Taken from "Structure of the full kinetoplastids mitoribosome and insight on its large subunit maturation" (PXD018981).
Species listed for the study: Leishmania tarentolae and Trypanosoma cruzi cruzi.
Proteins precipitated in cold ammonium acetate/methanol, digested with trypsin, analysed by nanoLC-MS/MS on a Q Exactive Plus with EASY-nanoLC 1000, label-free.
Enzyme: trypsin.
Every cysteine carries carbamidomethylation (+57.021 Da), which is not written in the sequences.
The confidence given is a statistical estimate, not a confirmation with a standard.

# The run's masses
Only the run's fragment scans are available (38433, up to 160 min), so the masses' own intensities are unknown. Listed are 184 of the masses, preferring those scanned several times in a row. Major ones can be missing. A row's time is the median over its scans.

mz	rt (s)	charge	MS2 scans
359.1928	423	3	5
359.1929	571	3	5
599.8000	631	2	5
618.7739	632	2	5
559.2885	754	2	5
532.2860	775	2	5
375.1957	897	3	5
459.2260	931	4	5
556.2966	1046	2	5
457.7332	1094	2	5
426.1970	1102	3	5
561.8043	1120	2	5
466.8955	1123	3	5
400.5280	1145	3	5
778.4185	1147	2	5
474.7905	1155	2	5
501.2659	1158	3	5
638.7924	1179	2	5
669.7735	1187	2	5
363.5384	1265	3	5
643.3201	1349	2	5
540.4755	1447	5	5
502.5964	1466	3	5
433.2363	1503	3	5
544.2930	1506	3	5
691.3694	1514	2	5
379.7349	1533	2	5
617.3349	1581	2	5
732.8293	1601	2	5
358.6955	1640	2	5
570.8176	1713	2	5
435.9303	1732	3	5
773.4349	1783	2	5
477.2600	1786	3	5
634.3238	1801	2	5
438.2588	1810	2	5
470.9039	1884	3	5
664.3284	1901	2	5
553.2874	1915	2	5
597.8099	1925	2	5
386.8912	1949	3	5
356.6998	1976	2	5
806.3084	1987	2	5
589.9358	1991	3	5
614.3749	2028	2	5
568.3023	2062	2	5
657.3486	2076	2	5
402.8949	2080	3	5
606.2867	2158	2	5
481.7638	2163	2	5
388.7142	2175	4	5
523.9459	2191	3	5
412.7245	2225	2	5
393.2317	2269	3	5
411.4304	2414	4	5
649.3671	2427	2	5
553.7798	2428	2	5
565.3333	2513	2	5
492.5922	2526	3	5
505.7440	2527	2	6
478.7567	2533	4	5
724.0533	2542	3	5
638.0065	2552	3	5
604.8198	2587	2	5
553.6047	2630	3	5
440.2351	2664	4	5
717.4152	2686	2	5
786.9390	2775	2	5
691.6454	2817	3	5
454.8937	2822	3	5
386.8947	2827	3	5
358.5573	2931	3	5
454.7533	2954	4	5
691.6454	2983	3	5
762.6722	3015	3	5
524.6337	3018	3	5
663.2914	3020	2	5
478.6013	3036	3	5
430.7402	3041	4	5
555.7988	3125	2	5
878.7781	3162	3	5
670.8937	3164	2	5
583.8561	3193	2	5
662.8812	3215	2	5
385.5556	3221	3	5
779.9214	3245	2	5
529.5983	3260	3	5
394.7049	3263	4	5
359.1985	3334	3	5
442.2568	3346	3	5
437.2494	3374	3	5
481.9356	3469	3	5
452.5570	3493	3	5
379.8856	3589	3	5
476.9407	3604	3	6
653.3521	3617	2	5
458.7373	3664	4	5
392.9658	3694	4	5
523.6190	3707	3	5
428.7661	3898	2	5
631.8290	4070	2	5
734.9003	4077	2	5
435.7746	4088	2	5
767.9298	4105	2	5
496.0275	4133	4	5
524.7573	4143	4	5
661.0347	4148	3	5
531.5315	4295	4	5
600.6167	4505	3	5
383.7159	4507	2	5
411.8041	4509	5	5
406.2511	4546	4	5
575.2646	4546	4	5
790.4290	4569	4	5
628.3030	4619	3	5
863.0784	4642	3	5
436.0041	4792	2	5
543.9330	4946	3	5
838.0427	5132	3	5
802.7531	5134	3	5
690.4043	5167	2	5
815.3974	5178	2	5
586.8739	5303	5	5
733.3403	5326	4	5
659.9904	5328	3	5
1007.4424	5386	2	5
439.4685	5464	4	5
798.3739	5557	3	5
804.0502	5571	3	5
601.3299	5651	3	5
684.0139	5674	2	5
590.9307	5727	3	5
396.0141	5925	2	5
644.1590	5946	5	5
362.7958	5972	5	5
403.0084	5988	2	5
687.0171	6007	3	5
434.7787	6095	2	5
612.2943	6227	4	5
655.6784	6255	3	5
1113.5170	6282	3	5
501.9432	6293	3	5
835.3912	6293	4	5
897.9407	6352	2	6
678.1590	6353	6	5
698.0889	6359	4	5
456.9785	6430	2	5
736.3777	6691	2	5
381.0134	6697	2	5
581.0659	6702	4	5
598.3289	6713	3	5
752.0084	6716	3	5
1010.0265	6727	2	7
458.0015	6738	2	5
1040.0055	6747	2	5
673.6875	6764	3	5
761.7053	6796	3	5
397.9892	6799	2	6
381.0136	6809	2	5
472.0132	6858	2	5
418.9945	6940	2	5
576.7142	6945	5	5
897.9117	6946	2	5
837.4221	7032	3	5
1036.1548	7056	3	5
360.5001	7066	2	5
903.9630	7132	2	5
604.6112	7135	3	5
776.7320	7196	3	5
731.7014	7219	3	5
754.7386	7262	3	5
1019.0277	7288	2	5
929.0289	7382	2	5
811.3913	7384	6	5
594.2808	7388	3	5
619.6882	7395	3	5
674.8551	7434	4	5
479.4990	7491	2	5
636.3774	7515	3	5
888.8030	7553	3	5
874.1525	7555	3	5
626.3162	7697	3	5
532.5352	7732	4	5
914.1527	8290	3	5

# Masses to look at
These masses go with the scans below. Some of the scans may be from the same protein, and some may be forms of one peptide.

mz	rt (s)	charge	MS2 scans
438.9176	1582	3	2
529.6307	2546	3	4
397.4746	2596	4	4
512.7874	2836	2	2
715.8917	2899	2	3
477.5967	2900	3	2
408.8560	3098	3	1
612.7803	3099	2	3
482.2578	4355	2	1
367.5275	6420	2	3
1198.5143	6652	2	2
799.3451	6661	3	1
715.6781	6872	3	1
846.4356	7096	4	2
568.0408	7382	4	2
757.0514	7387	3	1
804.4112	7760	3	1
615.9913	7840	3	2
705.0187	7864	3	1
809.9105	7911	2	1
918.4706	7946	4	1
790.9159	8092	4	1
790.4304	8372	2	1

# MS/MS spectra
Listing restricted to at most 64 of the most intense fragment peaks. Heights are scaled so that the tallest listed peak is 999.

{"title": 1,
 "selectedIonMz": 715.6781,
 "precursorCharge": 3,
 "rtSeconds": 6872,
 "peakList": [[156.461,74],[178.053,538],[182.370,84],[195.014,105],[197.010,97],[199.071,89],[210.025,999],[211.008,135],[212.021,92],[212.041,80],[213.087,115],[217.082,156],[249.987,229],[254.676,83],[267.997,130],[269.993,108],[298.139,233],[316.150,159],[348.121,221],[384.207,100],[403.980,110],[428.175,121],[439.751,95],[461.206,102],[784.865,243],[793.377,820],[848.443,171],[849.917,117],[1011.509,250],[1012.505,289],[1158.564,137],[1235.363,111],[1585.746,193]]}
Top hit: VSEMLPDTNFYEESSKLR
Assignment confidence: 90%
Fragment assignments: 848.443 -> y(7)+, 1011.509 -> y(8)+, 1585.746 -> y(13)+, 793.377 -> y(13)++, 849.917 -> y(14)++, 316.150 -> b(3)+, 784.865 -> y(13)-NH3++, 298.139 -> b(3)-H2O+, 348.121 -> internal SEM, 428.175 -> internal PDTN, 461.206 -> internal SEML, 1012.505 -> y(8)+ isotope

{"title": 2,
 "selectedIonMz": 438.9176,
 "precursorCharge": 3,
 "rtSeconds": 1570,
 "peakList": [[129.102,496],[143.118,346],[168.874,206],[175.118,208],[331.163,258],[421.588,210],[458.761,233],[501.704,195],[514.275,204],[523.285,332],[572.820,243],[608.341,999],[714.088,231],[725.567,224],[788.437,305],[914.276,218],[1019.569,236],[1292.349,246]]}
Top hit: VAVEKNKEIER
Assignment confidence: 99%
Fragment assignments: 175.118 -> y(1)+, 788.437 -> y(6)+, 458.761 -> y(7)++, 523.285 -> y(8)++, 572.820 -> y(9)++, 608.341 -> y(10)++, 514.275 -> y(8)-H2O++, 143.118 -> a(2)+

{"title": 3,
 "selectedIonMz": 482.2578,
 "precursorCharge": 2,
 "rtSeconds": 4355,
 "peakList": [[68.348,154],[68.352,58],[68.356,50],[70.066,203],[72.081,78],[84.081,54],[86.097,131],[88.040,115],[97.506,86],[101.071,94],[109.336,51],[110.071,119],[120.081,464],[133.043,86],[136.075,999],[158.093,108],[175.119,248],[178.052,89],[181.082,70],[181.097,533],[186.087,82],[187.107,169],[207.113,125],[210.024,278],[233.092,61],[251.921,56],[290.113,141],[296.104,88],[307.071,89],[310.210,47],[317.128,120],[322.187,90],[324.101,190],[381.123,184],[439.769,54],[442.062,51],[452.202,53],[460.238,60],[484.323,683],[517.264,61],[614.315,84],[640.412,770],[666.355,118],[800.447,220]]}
Top hit: YCGVPIVR
Assignment confidence: 99%
Fragment assignments: 175.119 -> y(1)+, 484.323 -> y(4)+, 640.412 -> y(6)+, 800.447 -> y(7)+, 324.101 -> b(2)+, 381.123 -> b(3)+, 158.093 -> y(1)-NH3+, 296.104 -> a(2)+, 310.210 -> internal VPI, 317.128 -> internal CGV, 70.066 -> imm(P), 72.081 -> imm(V), 86.097 -> imm(L/I), 133.043 -> imm(C(cam)), 136.075 -> imm(Y)

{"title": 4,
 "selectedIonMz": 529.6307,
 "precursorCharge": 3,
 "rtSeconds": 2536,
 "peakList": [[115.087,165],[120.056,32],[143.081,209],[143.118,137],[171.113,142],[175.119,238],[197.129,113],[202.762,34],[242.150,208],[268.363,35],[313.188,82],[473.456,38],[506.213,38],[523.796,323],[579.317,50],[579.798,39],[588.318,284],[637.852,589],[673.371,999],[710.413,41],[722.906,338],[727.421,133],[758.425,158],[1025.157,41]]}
Top hit: AAVAVEYRPAQQKR
Assignment confidence: 99%
Fragment assignments: 175.119 -> y(1)+, 727.421 -> y(6)+, 523.796 -> y(8)++, 588.318 -> y(9)++, 637.852 -> y(10)++, 673.371 -> y(11)++, 722.906 -> y(12)++, 758.425 -> y(13)++, 143.081 -> b(2)+, 242.150 -> b(3)+, 313.188 -> b(4)+, 579.317 -> y(9)-H2O++, 115.087 -> a(2)+, 143.118 -> internal AV-CO, 171.113 -> internal AV

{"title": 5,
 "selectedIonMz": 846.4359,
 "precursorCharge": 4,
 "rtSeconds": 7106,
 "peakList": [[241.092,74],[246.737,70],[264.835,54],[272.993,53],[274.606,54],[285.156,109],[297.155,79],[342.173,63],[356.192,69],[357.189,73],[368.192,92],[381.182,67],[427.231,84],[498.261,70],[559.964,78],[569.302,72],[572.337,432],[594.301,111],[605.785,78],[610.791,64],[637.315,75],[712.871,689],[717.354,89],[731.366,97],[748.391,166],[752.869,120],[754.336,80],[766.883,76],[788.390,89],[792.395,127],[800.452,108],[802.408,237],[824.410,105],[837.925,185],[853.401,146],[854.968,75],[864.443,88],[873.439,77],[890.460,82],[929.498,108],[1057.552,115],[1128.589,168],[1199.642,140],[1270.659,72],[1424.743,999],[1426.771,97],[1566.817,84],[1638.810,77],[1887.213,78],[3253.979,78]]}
Top hit: GLGGGGGGVTMPAHAVAAAAAAAAAPGAAAQEEVPKAEK
Assignment confidence: 90%
Fragment assignments: 572.337 -> y(5)+, 800.452 -> y(7)+, 929.498 -> y(8)+, 1057.552 -> y(9)+, 1128.589 -> y(10)+, 1199.642 -> y(11)+, 1270.659 -> y(12)+, 1424.743 -> y(14)+, 712.871 -> y(14)++, 748.391 -> y(15)++, 1566.817 -> y(16)+, 890.460 -> y(19)++, 285.156 -> b(4)+, 342.173 -> b(5)+, 610.791 -> b(15)++, 731.366 -> b(18)++, 766.883 -> b(19)++, 802.408 -> b(20)++, 837.925 -> b(21)++, 873.439 -> b(22)++, 381.182 -> b(6)-H2O+, 594.301 -> b(9)-H2O+, 864.443 -> b(22)-H2O++, 297.155 -> internal AAPG, 368.192 -> internal PGAAA

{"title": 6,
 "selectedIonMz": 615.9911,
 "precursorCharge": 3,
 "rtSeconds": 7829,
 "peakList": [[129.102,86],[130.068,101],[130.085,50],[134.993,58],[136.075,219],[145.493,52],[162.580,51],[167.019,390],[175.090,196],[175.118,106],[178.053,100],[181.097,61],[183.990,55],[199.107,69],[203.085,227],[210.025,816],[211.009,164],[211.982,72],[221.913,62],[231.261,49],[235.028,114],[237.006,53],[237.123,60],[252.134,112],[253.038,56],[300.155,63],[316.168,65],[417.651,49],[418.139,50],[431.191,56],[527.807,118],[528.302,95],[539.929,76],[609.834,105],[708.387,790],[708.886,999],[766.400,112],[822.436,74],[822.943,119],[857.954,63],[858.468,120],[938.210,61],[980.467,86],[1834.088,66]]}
Top hit: MALDPTYPLELAERAR
Assignment confidence: 90%
Fragment assignments: 175.118 -> y(1)+, 527.807 -> y(9)++, 708.387 -> y(12)++, 822.436 -> y(14)++, 857.954 -> y(15)++, 203.085 -> b(2)+, 316.168 -> b(3)+, 431.191 -> b(4)+, 175.090 -> a(2)+, 300.155 -> internal ALD, 136.075 -> imm(Y), 708.886 -> y(12)++ isotope, 822.943 -> y(14)++ isotope

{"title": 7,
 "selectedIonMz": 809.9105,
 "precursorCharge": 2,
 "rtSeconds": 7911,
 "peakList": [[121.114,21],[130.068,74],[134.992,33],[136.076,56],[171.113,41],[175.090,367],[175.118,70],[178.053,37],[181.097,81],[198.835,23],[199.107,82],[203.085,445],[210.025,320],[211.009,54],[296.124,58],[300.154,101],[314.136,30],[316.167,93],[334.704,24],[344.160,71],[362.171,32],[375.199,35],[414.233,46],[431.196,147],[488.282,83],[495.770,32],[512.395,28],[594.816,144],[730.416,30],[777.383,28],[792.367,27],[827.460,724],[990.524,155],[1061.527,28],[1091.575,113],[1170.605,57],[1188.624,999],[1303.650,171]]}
Against scan 6, the neutral mass is about 227.15 Da lighter. The peaks in common include scan 6's b(2)+, b(3)+, b(4)+ and y(1)+. Moved by the same mass, divided by the ion's charge: that scan's y(9)++ to 414.233 (y(7)++ here), y(12)++ to 594.816 (y(10)++ here).
Top hit: MALDPTYPLELAER
Assignment confidence: 99%
Fragment assignments: 175.118 -> y(1)+, 375.199 -> y(3)+, 488.282 -> y(4)+, 730.416 -> y(6)+, 827.460 -> y(7)+, 414.233 -> y(7)++, 990.524 -> y(8)+, 495.770 -> y(8)++, 1091.575 -> y(9)+, 1188.624 -> y(10)+, 594.816 -> y(10)++, 1303.650 -> y(11)+, 203.085 -> b(2)+, 316.167 -> b(3)+, 431.196 -> b(4)+, 1170.605 -> y(10)-H2O+, 175.090 -> a(2)+, 171.113 -> internal PT-CO, 181.097 -> internal PT-H2O, 199.107 -> internal PT, 296.124 -> internal DPT-H2O, 300.154 -> internal ALD, 314.136 -> internal DPT, 344.160 -> internal PTY-H2O, 362.171 -> internal PTY, 136.076 -> imm(Y)

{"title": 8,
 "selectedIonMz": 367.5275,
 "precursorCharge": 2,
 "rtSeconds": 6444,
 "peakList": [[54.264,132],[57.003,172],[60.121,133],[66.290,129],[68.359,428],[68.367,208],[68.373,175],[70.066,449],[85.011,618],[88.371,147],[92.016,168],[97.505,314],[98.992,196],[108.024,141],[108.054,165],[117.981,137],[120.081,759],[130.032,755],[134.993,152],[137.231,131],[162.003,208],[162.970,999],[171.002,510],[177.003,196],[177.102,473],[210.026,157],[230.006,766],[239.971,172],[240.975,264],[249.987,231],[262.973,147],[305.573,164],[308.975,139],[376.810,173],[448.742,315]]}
Top hit: none found

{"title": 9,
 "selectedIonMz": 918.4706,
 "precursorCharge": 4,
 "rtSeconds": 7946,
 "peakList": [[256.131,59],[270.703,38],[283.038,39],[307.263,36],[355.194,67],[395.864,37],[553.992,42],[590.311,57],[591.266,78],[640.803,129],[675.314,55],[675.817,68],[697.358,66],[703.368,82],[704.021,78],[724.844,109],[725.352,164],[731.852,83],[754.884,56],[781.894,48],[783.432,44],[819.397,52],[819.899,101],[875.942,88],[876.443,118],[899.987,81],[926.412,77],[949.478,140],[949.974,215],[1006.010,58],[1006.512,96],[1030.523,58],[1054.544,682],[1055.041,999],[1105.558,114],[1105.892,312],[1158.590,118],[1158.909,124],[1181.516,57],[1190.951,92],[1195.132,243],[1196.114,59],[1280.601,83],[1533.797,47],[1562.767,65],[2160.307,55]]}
Top hit: no reliable match

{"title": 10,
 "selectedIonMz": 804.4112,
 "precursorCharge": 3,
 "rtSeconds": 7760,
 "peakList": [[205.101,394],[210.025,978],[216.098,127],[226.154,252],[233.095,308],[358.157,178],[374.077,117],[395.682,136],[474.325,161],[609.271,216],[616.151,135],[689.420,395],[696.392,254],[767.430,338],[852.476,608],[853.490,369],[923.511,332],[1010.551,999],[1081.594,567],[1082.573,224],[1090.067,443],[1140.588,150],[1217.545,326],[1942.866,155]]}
Top hit: MTSNSNPKLDELASAYSQLTLK
Assignment confidence: 90%
Fragment assignments: 474.325 -> y(4)+, 689.420 -> y(6)+, 852.476 -> y(7)+, 923.511 -> y(8)+, 1010.551 -> y(9)+, 1081.594 -> y(10)+, 1090.067 -> y(20)++, 1140.588 -> y(21)++, 233.095 -> b(2)+, 1217.545 -> b(11)+, 609.271 -> b(11)++, 205.101 -> a(2)+, 216.098 -> internal SQ, 226.154 -> internal PK, 358.157 -> internal LDE, 696.392 -> internal PKLDEL

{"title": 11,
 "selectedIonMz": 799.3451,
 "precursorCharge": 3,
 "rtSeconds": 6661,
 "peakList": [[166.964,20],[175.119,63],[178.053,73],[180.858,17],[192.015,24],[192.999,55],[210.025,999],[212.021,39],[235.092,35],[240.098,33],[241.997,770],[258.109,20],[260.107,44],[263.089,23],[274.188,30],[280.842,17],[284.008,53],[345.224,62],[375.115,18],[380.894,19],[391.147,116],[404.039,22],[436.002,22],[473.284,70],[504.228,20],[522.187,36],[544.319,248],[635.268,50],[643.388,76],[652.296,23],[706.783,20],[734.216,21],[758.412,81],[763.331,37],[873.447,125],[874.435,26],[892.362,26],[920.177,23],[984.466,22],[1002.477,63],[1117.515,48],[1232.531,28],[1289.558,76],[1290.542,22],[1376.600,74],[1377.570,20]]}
Top hit: MMQMLQEQSGDDEDDVAQAVR
Assignment confidence: 99%
Fragment assignments: 175.119 -> y(1)+, 274.188 -> y(2)+, 345.224 -> y(3)+, 473.284 -> y(4)+, 544.319 -> y(5)+, 643.388 -> y(6)+, 758.412 -> y(7)+, 873.447 -> y(8)+, 1002.477 -> y(9)+, 1117.515 -> y(10)+, 1232.531 -> y(11)+, 1289.558 -> y(12)+, 1376.600 -> y(13)+, 263.089 -> b(2)+, 391.147 -> b(3)+, 522.187 -> b(4)+, 635.268 -> b(5)+, 763.331 -> b(6)+, 892.362 -> b(7)+, 984.466 -> y(9)-H2O+, 235.092 -> a(2)+, 375.115 -> internal SGDD, 504.228 -> internal MQML

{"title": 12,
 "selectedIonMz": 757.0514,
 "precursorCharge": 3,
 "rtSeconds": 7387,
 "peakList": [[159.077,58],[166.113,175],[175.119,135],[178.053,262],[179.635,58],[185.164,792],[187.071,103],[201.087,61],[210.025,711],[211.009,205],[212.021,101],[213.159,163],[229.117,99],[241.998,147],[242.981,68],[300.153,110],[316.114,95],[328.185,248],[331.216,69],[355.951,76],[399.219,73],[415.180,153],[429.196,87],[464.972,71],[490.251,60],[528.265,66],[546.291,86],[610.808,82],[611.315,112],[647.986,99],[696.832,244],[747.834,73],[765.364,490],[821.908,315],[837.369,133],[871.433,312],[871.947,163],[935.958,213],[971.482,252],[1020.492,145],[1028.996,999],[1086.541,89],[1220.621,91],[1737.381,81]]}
Top hit: VIDAEVLHGDEQLFWGERR
Assignment confidence: 99%
Fragment assignments: 175.119 -> y(1)+, 331.216 -> y(2)+, 166.113 -> y(2)++, 546.291 -> y(8)++, 1220.621 -> y(9)+, 610.808 -> y(9)++, 696.832 -> y(11)++, 765.364 -> y(12)++, 821.908 -> y(13)++, 871.433 -> y(14)++, 935.958 -> y(15)++, 971.482 -> y(16)++, 647.986 -> y(16)+++, 1028.996 -> y(17)++, 213.159 -> b(2)+, 328.185 -> b(3)+, 399.219 -> b(4)+, 528.265 -> b(5)+, 1020.492 -> y(17)-NH3++, 185.164 -> a(2)+, 159.077 -> internal DA-CO, 187.071 -> internal DA, 201.087 -> internal AE, 229.117 -> internal ID, 300.153 -> internal IDA, 316.114 -> internal DAE, 415.180 -> internal DAEV, 429.196 -> internal IDAE, 611.315 -> y(9)++ isotope

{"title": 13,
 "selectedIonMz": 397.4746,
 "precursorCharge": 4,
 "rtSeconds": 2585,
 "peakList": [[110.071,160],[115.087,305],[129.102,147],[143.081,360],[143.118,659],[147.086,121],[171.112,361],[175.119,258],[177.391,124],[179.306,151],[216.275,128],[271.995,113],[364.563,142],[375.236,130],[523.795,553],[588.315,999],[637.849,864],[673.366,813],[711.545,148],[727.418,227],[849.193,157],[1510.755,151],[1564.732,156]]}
Same neutral mass as scan 4, in a different charge state. The peaks in common include scan 4's b(2)+, y(1)+, y(6)+, y(8)++, y(9)++, y(10)++ and y(11)++.
Top hit: AAVAVEYRPAQQKR
Assignment confidence: 99%
Fragment assignments: 175.119 -> y(1)+, 727.418 -> y(6)+, 523.795 -> y(8)++, 588.315 -> y(9)++, 637.849 -> y(10)++, 673.366 -> y(11)++, 143.081 -> b(2)+, 115.087 -> a(2)+, 143.118 -> internal AV-CO, 171.112 -> internal AV

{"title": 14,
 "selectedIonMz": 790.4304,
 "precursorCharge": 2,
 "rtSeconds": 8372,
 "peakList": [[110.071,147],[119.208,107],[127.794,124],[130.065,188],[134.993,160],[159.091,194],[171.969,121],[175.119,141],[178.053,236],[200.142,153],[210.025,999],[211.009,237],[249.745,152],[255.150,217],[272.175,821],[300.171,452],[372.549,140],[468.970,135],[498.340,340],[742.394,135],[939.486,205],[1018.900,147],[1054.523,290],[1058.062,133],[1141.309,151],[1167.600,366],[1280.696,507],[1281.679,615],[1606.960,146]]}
Top hit: WILLDYYDLPIR
Assignment confidence: 98%
Fragment assignments: 175.119 -> y(1)+, 498.340 -> y(4)+, 939.486 -> y(7)+, 1054.523 -> y(8)+, 1167.600 -> y(9)+, 1280.696 -> y(10)+, 300.171 -> b(2)+, 272.175 -> a(2)+, 159.091 -> imm(W)

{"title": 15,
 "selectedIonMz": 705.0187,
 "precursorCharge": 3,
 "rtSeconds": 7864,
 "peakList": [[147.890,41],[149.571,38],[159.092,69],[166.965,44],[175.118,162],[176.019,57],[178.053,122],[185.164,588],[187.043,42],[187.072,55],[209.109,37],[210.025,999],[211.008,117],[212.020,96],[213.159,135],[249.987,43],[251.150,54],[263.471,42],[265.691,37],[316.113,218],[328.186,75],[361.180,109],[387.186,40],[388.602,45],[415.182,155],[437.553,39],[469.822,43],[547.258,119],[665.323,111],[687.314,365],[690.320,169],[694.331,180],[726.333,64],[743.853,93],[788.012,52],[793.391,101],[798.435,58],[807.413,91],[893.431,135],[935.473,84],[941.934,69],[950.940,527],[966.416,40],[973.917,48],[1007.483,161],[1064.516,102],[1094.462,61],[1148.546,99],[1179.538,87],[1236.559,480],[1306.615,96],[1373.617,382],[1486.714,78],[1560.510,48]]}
Relative to scan 12, the neutral mass is about 156.10 Da lighter. The peaks in common include scan 12's b(2)+, b(3)+ and y(1)+. Moved by the same mass, divided by the ion's charge: scan 12's y(9)+ to 1064.516 (y(8)+ here), y(12)++ to 687.314 (y(11)++ here), y(13)++ to 743.853 (y(12)++ here), y(14)++ to 793.391 (y(13)++ here), y(16)++ to 893.431 (y(15)++ here).
Top hit: VIDAEVLHGDEQLFWGER
Assignment confidence: 99%
Fragment assignments: 175.118 -> y(1)+, 361.180 -> y(3)+, 547.258 -> y(4)+, 694.331 -> y(5)+, 807.413 -> y(6)+, 935.473 -> y(7)+, 1064.516 -> y(8)+, 1179.538 -> y(9)+, 1236.559 -> y(10)+, 1373.617 -> y(11)+, 687.314 -> y(11)++, 1486.714 -> y(12)+, 743.853 -> y(12)++, 793.391 -> y(13)++, 893.431 -> y(15)++, 950.940 -> y(16)++, 1007.483 -> y(17)++, 213.159 -> b(2)+, 328.186 -> b(3)+, 1306.615 -> b(12)+, 941.934 -> y(16)-H2O++, 185.164 -> a(2)+, 187.072 -> internal DA, 251.150 -> internal LH, 316.113 -> internal DAE, 415.182 -> internal DAEV, 159.092 -> imm(W)

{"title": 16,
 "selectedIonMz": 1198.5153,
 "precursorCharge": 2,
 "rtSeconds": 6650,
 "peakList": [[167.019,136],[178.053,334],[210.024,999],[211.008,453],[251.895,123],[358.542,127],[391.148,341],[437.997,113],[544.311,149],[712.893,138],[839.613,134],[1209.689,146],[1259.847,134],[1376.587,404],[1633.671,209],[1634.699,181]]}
The same neutral mass as scan 11, in a different charge state and at about the same time. Shared peaks include that scan's b(3)+, y(5)+ and y(13)+.
Top hit: MMQMLQEQSGDDEDDVAQAVR
Assignment confidence: 60%
Other possibilities: other, probability 40%
Fragment assignments: 544.311 -> y(5)+, 1376.587 -> y(13)+, 1633.671 -> y(15)+, 391.148 -> b(3)+

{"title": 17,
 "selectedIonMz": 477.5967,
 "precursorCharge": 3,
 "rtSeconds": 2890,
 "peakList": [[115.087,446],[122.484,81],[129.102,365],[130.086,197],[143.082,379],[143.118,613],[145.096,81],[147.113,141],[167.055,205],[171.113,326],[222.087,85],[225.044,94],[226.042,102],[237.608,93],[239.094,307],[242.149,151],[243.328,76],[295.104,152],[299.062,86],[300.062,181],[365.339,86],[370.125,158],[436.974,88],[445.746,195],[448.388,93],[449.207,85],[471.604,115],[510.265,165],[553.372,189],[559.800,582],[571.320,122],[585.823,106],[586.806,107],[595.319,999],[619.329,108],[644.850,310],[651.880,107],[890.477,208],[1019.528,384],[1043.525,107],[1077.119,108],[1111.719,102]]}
Against scan 13, the neutral mass is about 156.10 Da lighter. Shared peaks include scan 13's b(2)+. Shifted by that mass, divided by the ion's charge: that scan's y(6)+ to 571.320 (y(5)+ here), y(8)++ to 445.746 (y(7)++ here), y(9)++ to 510.265 (y(8)++ here), y(10)++ to 559.800 (y(9)++ here), y(11)++ to 595.319 (y(10)++ here).
Top hit: AAVAVEYRPAQQK
Assignment confidence: 99%
Fragment assignments: 147.113 -> y(1)+, 571.320 -> y(5)+, 890.477 -> y(7)+, 445.746 -> y(7)++, 1019.528 -> y(8)+, 510.265 -> y(8)++, 559.800 -> y(9)++, 595.319 -> y(10)++, 644.850 -> y(11)++, 143.082 -> b(2)+, 242.149 -> b(3)+, 129.102 -> y(1)-H2O+, 130.086 -> y(1)-NH3+, 586.806 -> y(10)-NH3++, 115.087 -> a(2)+, 143.118 -> internal AV-CO, 171.113 -> internal AV

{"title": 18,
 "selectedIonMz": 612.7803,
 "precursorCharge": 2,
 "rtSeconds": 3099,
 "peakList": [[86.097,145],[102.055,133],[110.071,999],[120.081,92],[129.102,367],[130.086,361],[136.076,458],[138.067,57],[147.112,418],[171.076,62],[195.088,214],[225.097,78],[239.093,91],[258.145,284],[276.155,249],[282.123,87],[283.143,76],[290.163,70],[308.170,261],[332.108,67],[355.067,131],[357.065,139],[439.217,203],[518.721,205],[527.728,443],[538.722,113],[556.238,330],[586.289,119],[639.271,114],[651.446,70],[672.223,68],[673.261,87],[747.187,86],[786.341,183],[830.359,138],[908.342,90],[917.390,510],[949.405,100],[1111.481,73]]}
Top hit: LGHSDEFYEK
Assignment confidence: 99%
Fragment assignments: 147.112 -> y(1)+, 276.155 -> y(2)+, 439.217 -> y(3)+, 586.289 -> y(4)+, 830.359 -> y(6)+, 917.390 -> y(7)+, 527.728 -> y(8)++, 1111.481 -> y(9)+, 556.238 -> y(9)++, 308.170 -> b(3)+, 639.271 -> b(6)+, 786.341 -> b(7)+, 949.405 -> b(8)+, 129.102 -> y(1)-H2O+, 130.086 -> y(1)-NH3+, 258.145 -> y(2)-H2O+, 518.721 -> y(8)-H2O++, 290.163 -> b(3)-H2O+, 195.088 -> internal GH, 225.097 -> internal HS, 332.108 -> internal SDE, 86.097 -> imm(L/I), 102.055 -> imm(E), 110.071 -> imm(H), 120.081 -> imm(F), 136.076 -> imm(Y)

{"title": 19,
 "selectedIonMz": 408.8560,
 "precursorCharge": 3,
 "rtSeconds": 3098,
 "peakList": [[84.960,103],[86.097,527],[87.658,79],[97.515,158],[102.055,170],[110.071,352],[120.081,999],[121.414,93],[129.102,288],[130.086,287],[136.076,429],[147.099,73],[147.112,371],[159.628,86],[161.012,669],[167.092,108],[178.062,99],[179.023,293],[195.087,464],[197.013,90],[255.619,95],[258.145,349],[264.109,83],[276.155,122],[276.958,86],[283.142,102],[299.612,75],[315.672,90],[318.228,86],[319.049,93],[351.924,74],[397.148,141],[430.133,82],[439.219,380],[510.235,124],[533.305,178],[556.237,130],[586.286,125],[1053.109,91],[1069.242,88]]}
Same neutral mass as scan 18, in a different charge state and at about the same time. Shared peaks include that scan's y(1)+, y(2)+, y(3)+, y(4)+ and y(9)++.
Top hit: LGHSDEFYEK
Assignment confidence: 99%
Fragment assignments: 147.112 -> y(1)+, 276.155 -> y(2)+, 439.219 -> y(3)+, 586.286 -> y(4)+, 556.237 -> y(9)++, 510.235 -> b(5)+, 255.619 -> b(5)++, 129.102 -> y(1)-H2O+, 130.086 -> y(1)-NH3+, 258.145 -> y(2)-H2O+, 167.092 -> internal GH-CO, 195.087 -> internal GH, 397.148 -> internal GHSD, 86.097 -> imm(L/I), 102.055 -> imm(E), 110.071 -> imm(H), 120.081 -> imm(F), 136.076 -> imm(Y)

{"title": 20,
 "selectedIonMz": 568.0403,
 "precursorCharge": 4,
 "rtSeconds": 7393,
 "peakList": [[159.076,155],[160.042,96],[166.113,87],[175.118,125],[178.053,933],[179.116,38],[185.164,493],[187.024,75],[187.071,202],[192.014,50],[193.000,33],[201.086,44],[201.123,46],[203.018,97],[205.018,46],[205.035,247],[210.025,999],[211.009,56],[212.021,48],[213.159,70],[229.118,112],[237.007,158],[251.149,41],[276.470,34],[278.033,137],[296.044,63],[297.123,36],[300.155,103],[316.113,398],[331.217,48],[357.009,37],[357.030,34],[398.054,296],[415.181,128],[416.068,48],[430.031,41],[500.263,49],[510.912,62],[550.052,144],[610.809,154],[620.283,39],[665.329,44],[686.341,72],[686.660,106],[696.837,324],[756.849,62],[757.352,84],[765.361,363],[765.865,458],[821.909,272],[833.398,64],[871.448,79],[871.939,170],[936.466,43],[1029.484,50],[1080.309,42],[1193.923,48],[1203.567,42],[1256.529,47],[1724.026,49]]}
The same neutral mass as scan 12, at another charge and at about the same time. The peaks in common include that scan's y(1)+, y(2)+, y(2)++, y(9)++, y(11)++, y(12)++, y(13)++ and y(14)++.
Top hit: VIDAEVLHGDEQLFWGERR
Assignment confidence: 90%
Fragment assignments: 175.118 -> y(1)+, 331.217 -> y(2)+, 166.113 -> y(2)++, 610.809 -> y(9)++, 696.837 -> y(11)++, 765.361 -> y(12)++, 821.909 -> y(13)++, 871.448 -> y(14)++, 686.341 -> y(17)+++, 213.159 -> b(2)+, 500.263 -> y(4)-NH3+, 833.398 -> y(6)-NH3+, 1203.567 -> y(9)-NH3+, 756.849 -> y(12)-NH3++, 185.164 -> a(2)+, 300.155 -> internal IDA, 316.113 -> internal DAE, 415.181 -> internal DAEV, 757.352 -> y(12)-NH3++ isotope, 765.865 -> y(12)++ isotope

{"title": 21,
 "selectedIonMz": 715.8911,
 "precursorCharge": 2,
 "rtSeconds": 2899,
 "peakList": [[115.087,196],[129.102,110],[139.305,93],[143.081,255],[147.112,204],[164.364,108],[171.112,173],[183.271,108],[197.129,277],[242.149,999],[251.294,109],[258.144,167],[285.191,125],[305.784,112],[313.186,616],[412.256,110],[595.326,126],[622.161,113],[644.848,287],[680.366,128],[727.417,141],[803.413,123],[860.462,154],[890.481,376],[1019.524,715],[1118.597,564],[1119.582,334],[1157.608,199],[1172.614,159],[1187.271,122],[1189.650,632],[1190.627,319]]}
Same neutral mass as scan 17, at another charge and at about the same time. Recurring here: that scan's b(2)+, b(3)+, y(1)+, y(7)+, y(8)+, y(10)++ and y(11)++.
Top hit: AAVAVEYRPAQQK
Assignment confidence: 99%
Fragment assignments: 147.112 -> y(1)+, 727.417 -> y(6)+, 890.481 -> y(7)+, 1019.524 -> y(8)+, 1118.597 -> y(9)+, 1189.650 -> y(10)+, 595.326 -> y(10)++, 644.848 -> y(11)++, 680.366 -> y(12)++, 143.081 -> b(2)+, 242.149 -> b(3)+, 313.186 -> b(4)+, 412.256 -> b(5)+, 860.462 -> b(8)+, 129.102 -> y(1)-H2O+, 258.144 -> y(2)-NH3+, 1172.614 -> y(10)-NH3+, 115.087 -> a(2)+, 285.191 -> a(4)+, 171.112 -> internal AV

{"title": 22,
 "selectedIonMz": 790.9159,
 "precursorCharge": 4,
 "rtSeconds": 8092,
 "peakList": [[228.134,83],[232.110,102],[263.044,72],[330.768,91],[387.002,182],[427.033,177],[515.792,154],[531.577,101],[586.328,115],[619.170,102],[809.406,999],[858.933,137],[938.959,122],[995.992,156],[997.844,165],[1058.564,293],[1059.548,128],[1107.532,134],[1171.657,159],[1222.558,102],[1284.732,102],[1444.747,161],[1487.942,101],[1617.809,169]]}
Top hit: unassigned

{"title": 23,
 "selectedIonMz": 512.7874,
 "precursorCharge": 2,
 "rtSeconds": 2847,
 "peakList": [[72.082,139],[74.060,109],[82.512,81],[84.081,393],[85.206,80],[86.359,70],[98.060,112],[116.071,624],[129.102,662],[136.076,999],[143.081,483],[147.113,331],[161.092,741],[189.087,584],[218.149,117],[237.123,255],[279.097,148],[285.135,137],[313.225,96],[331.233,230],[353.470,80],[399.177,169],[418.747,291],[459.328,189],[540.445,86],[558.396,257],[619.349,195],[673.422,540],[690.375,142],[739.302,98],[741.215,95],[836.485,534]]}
Top hit: STYDVKLAK
Assignment confidence: 99%
Fragment assignments: 147.113 -> y(1)+, 218.149 -> y(2)+, 331.233 -> y(3)+, 459.328 -> y(4)+, 558.396 -> y(5)+, 673.422 -> y(6)+, 836.485 -> y(7)+, 418.747 -> y(7)++, 189.087 -> b(2)+, 129.102 -> y(1)-H2O+, 313.225 -> y(3)-H2O+, 161.092 -> a(2)+, 279.097 -> internal YD, 72.082 -> imm(V), 74.060 -> imm(T), 84.081 -> imm(K-NH3), 136.076 -> imm(Y)

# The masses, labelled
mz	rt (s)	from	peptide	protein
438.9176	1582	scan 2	VAVEKNKEIER	Pyruvate dehydrogenase (Lipoamide) kinase (A0A7J6YBG8)
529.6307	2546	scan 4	AAVAVEYRPAQQKR	Uncharacterized protein (A0A2V2X3U4)
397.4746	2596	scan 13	AAVAVEYRPAQQKR	Uncharacterized protein (A0A2V2X3U4)
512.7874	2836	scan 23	STYDVKLAK	Putative 60S ribosomal protein (A0A2V2V4E5)
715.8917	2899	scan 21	AAVAVEYRPAQQK	Uncharacterized protein (A0A2V2X3U4)
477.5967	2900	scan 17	AAVAVEYRPAQQK	Uncharacterized protein (A0A2V2X3U4)
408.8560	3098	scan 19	LGHSDEFYEK	Putative 60S ribosomal protein (A0A2V2V4E5)
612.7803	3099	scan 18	LGHSDEFYEK	Putative 60S ribosomal protein (A0A2V2V4E5)
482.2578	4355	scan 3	YCGVPIVR	Pyruvate dehydrogenase (Lipoamide) kinase (A0A7J6YBG8)
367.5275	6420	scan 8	unlabelled	-
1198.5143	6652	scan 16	MMQMLQEQSGDDEDDVAQAVR (uncertain)	Pyruvate dehydrogenase (Lipoamide) kinase (A0A7J6YBG8), if the peptide is right
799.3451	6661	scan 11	MMQMLQEQSGDDEDDVAQAVR	Pyruvate dehydrogenase (Lipoamide) kinase (A0A7J6YBG8)
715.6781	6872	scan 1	VSEMLPDTNFYEESSKLR	Pyruvate dehydrogenase (Lipoamide) kinase (A0A7J6YBG8)
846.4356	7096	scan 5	GLGGGGGGVTMPAHAVAAAAAAAAAPGAAAQEEVPKAEK	Putative 60S ribosomal protein (A0A2V2V4E5)
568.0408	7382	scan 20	VIDAEVLHGDEQLFWGERR	Uncharacterized protein (A0A2V2X3U4)
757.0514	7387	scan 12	VIDAEVLHGDEQLFWGERR	Uncharacterized protein (A0A2V2X3U4)
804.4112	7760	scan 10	MTSNSNPKLDELASAYSQLTLK	Putative 60S ribosomal protein (A0A2V2V4E5)
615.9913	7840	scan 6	MALDPTYPLELAERAR	Pyruvate dehydrogenase (Lipoamide) kinase (A0A7J6YBG8)
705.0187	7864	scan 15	VIDAEVLHGDEQLFWGER	Uncharacterized protein (A0A2V2X3U4)
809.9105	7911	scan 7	MALDPTYPLELAER	Pyruvate dehydrogenase (Lipoamide) kinase (A0A7J6YBG8)
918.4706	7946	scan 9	unlabelled	-
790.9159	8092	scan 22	unlabelled	-
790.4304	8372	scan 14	WILLDYYDLPIR	Pyruvate dehydrogenase (Lipoamide) kinase (A0A7J6YBG8)

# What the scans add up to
- Scans 1, 2, 3, 6, 7, 11 and 14: 7 peptides of Pyruvate dehydrogenase (Lipoamide) kinase (ECC02_002827, A0A7J6YBG8, Trypanosoma cruzi). These scans cover residues 241-248, 278-295, 377-388 and 478-525 of its 553 residues. Scan 16 may belong here too.
- Scans 4, 12, 13, 15, 17, 20 and 21: 4 peptides of Uncharacterized protein (C3747_31g65, A0A2V2X3U4, Trypanosoma cruzi). These scans cover residues 35-48 and 57-75 of its 177 residues.
- Scans 5, 10, 18, 19 and 23: 4 peptides of Putative 60S ribosomal protein (C3747_344g27, A0A2V2V4E5, Trypanosoma cruzi). These scans cover residues 23-44, 57-66, 71-109 and 115-123 of its 184 residues.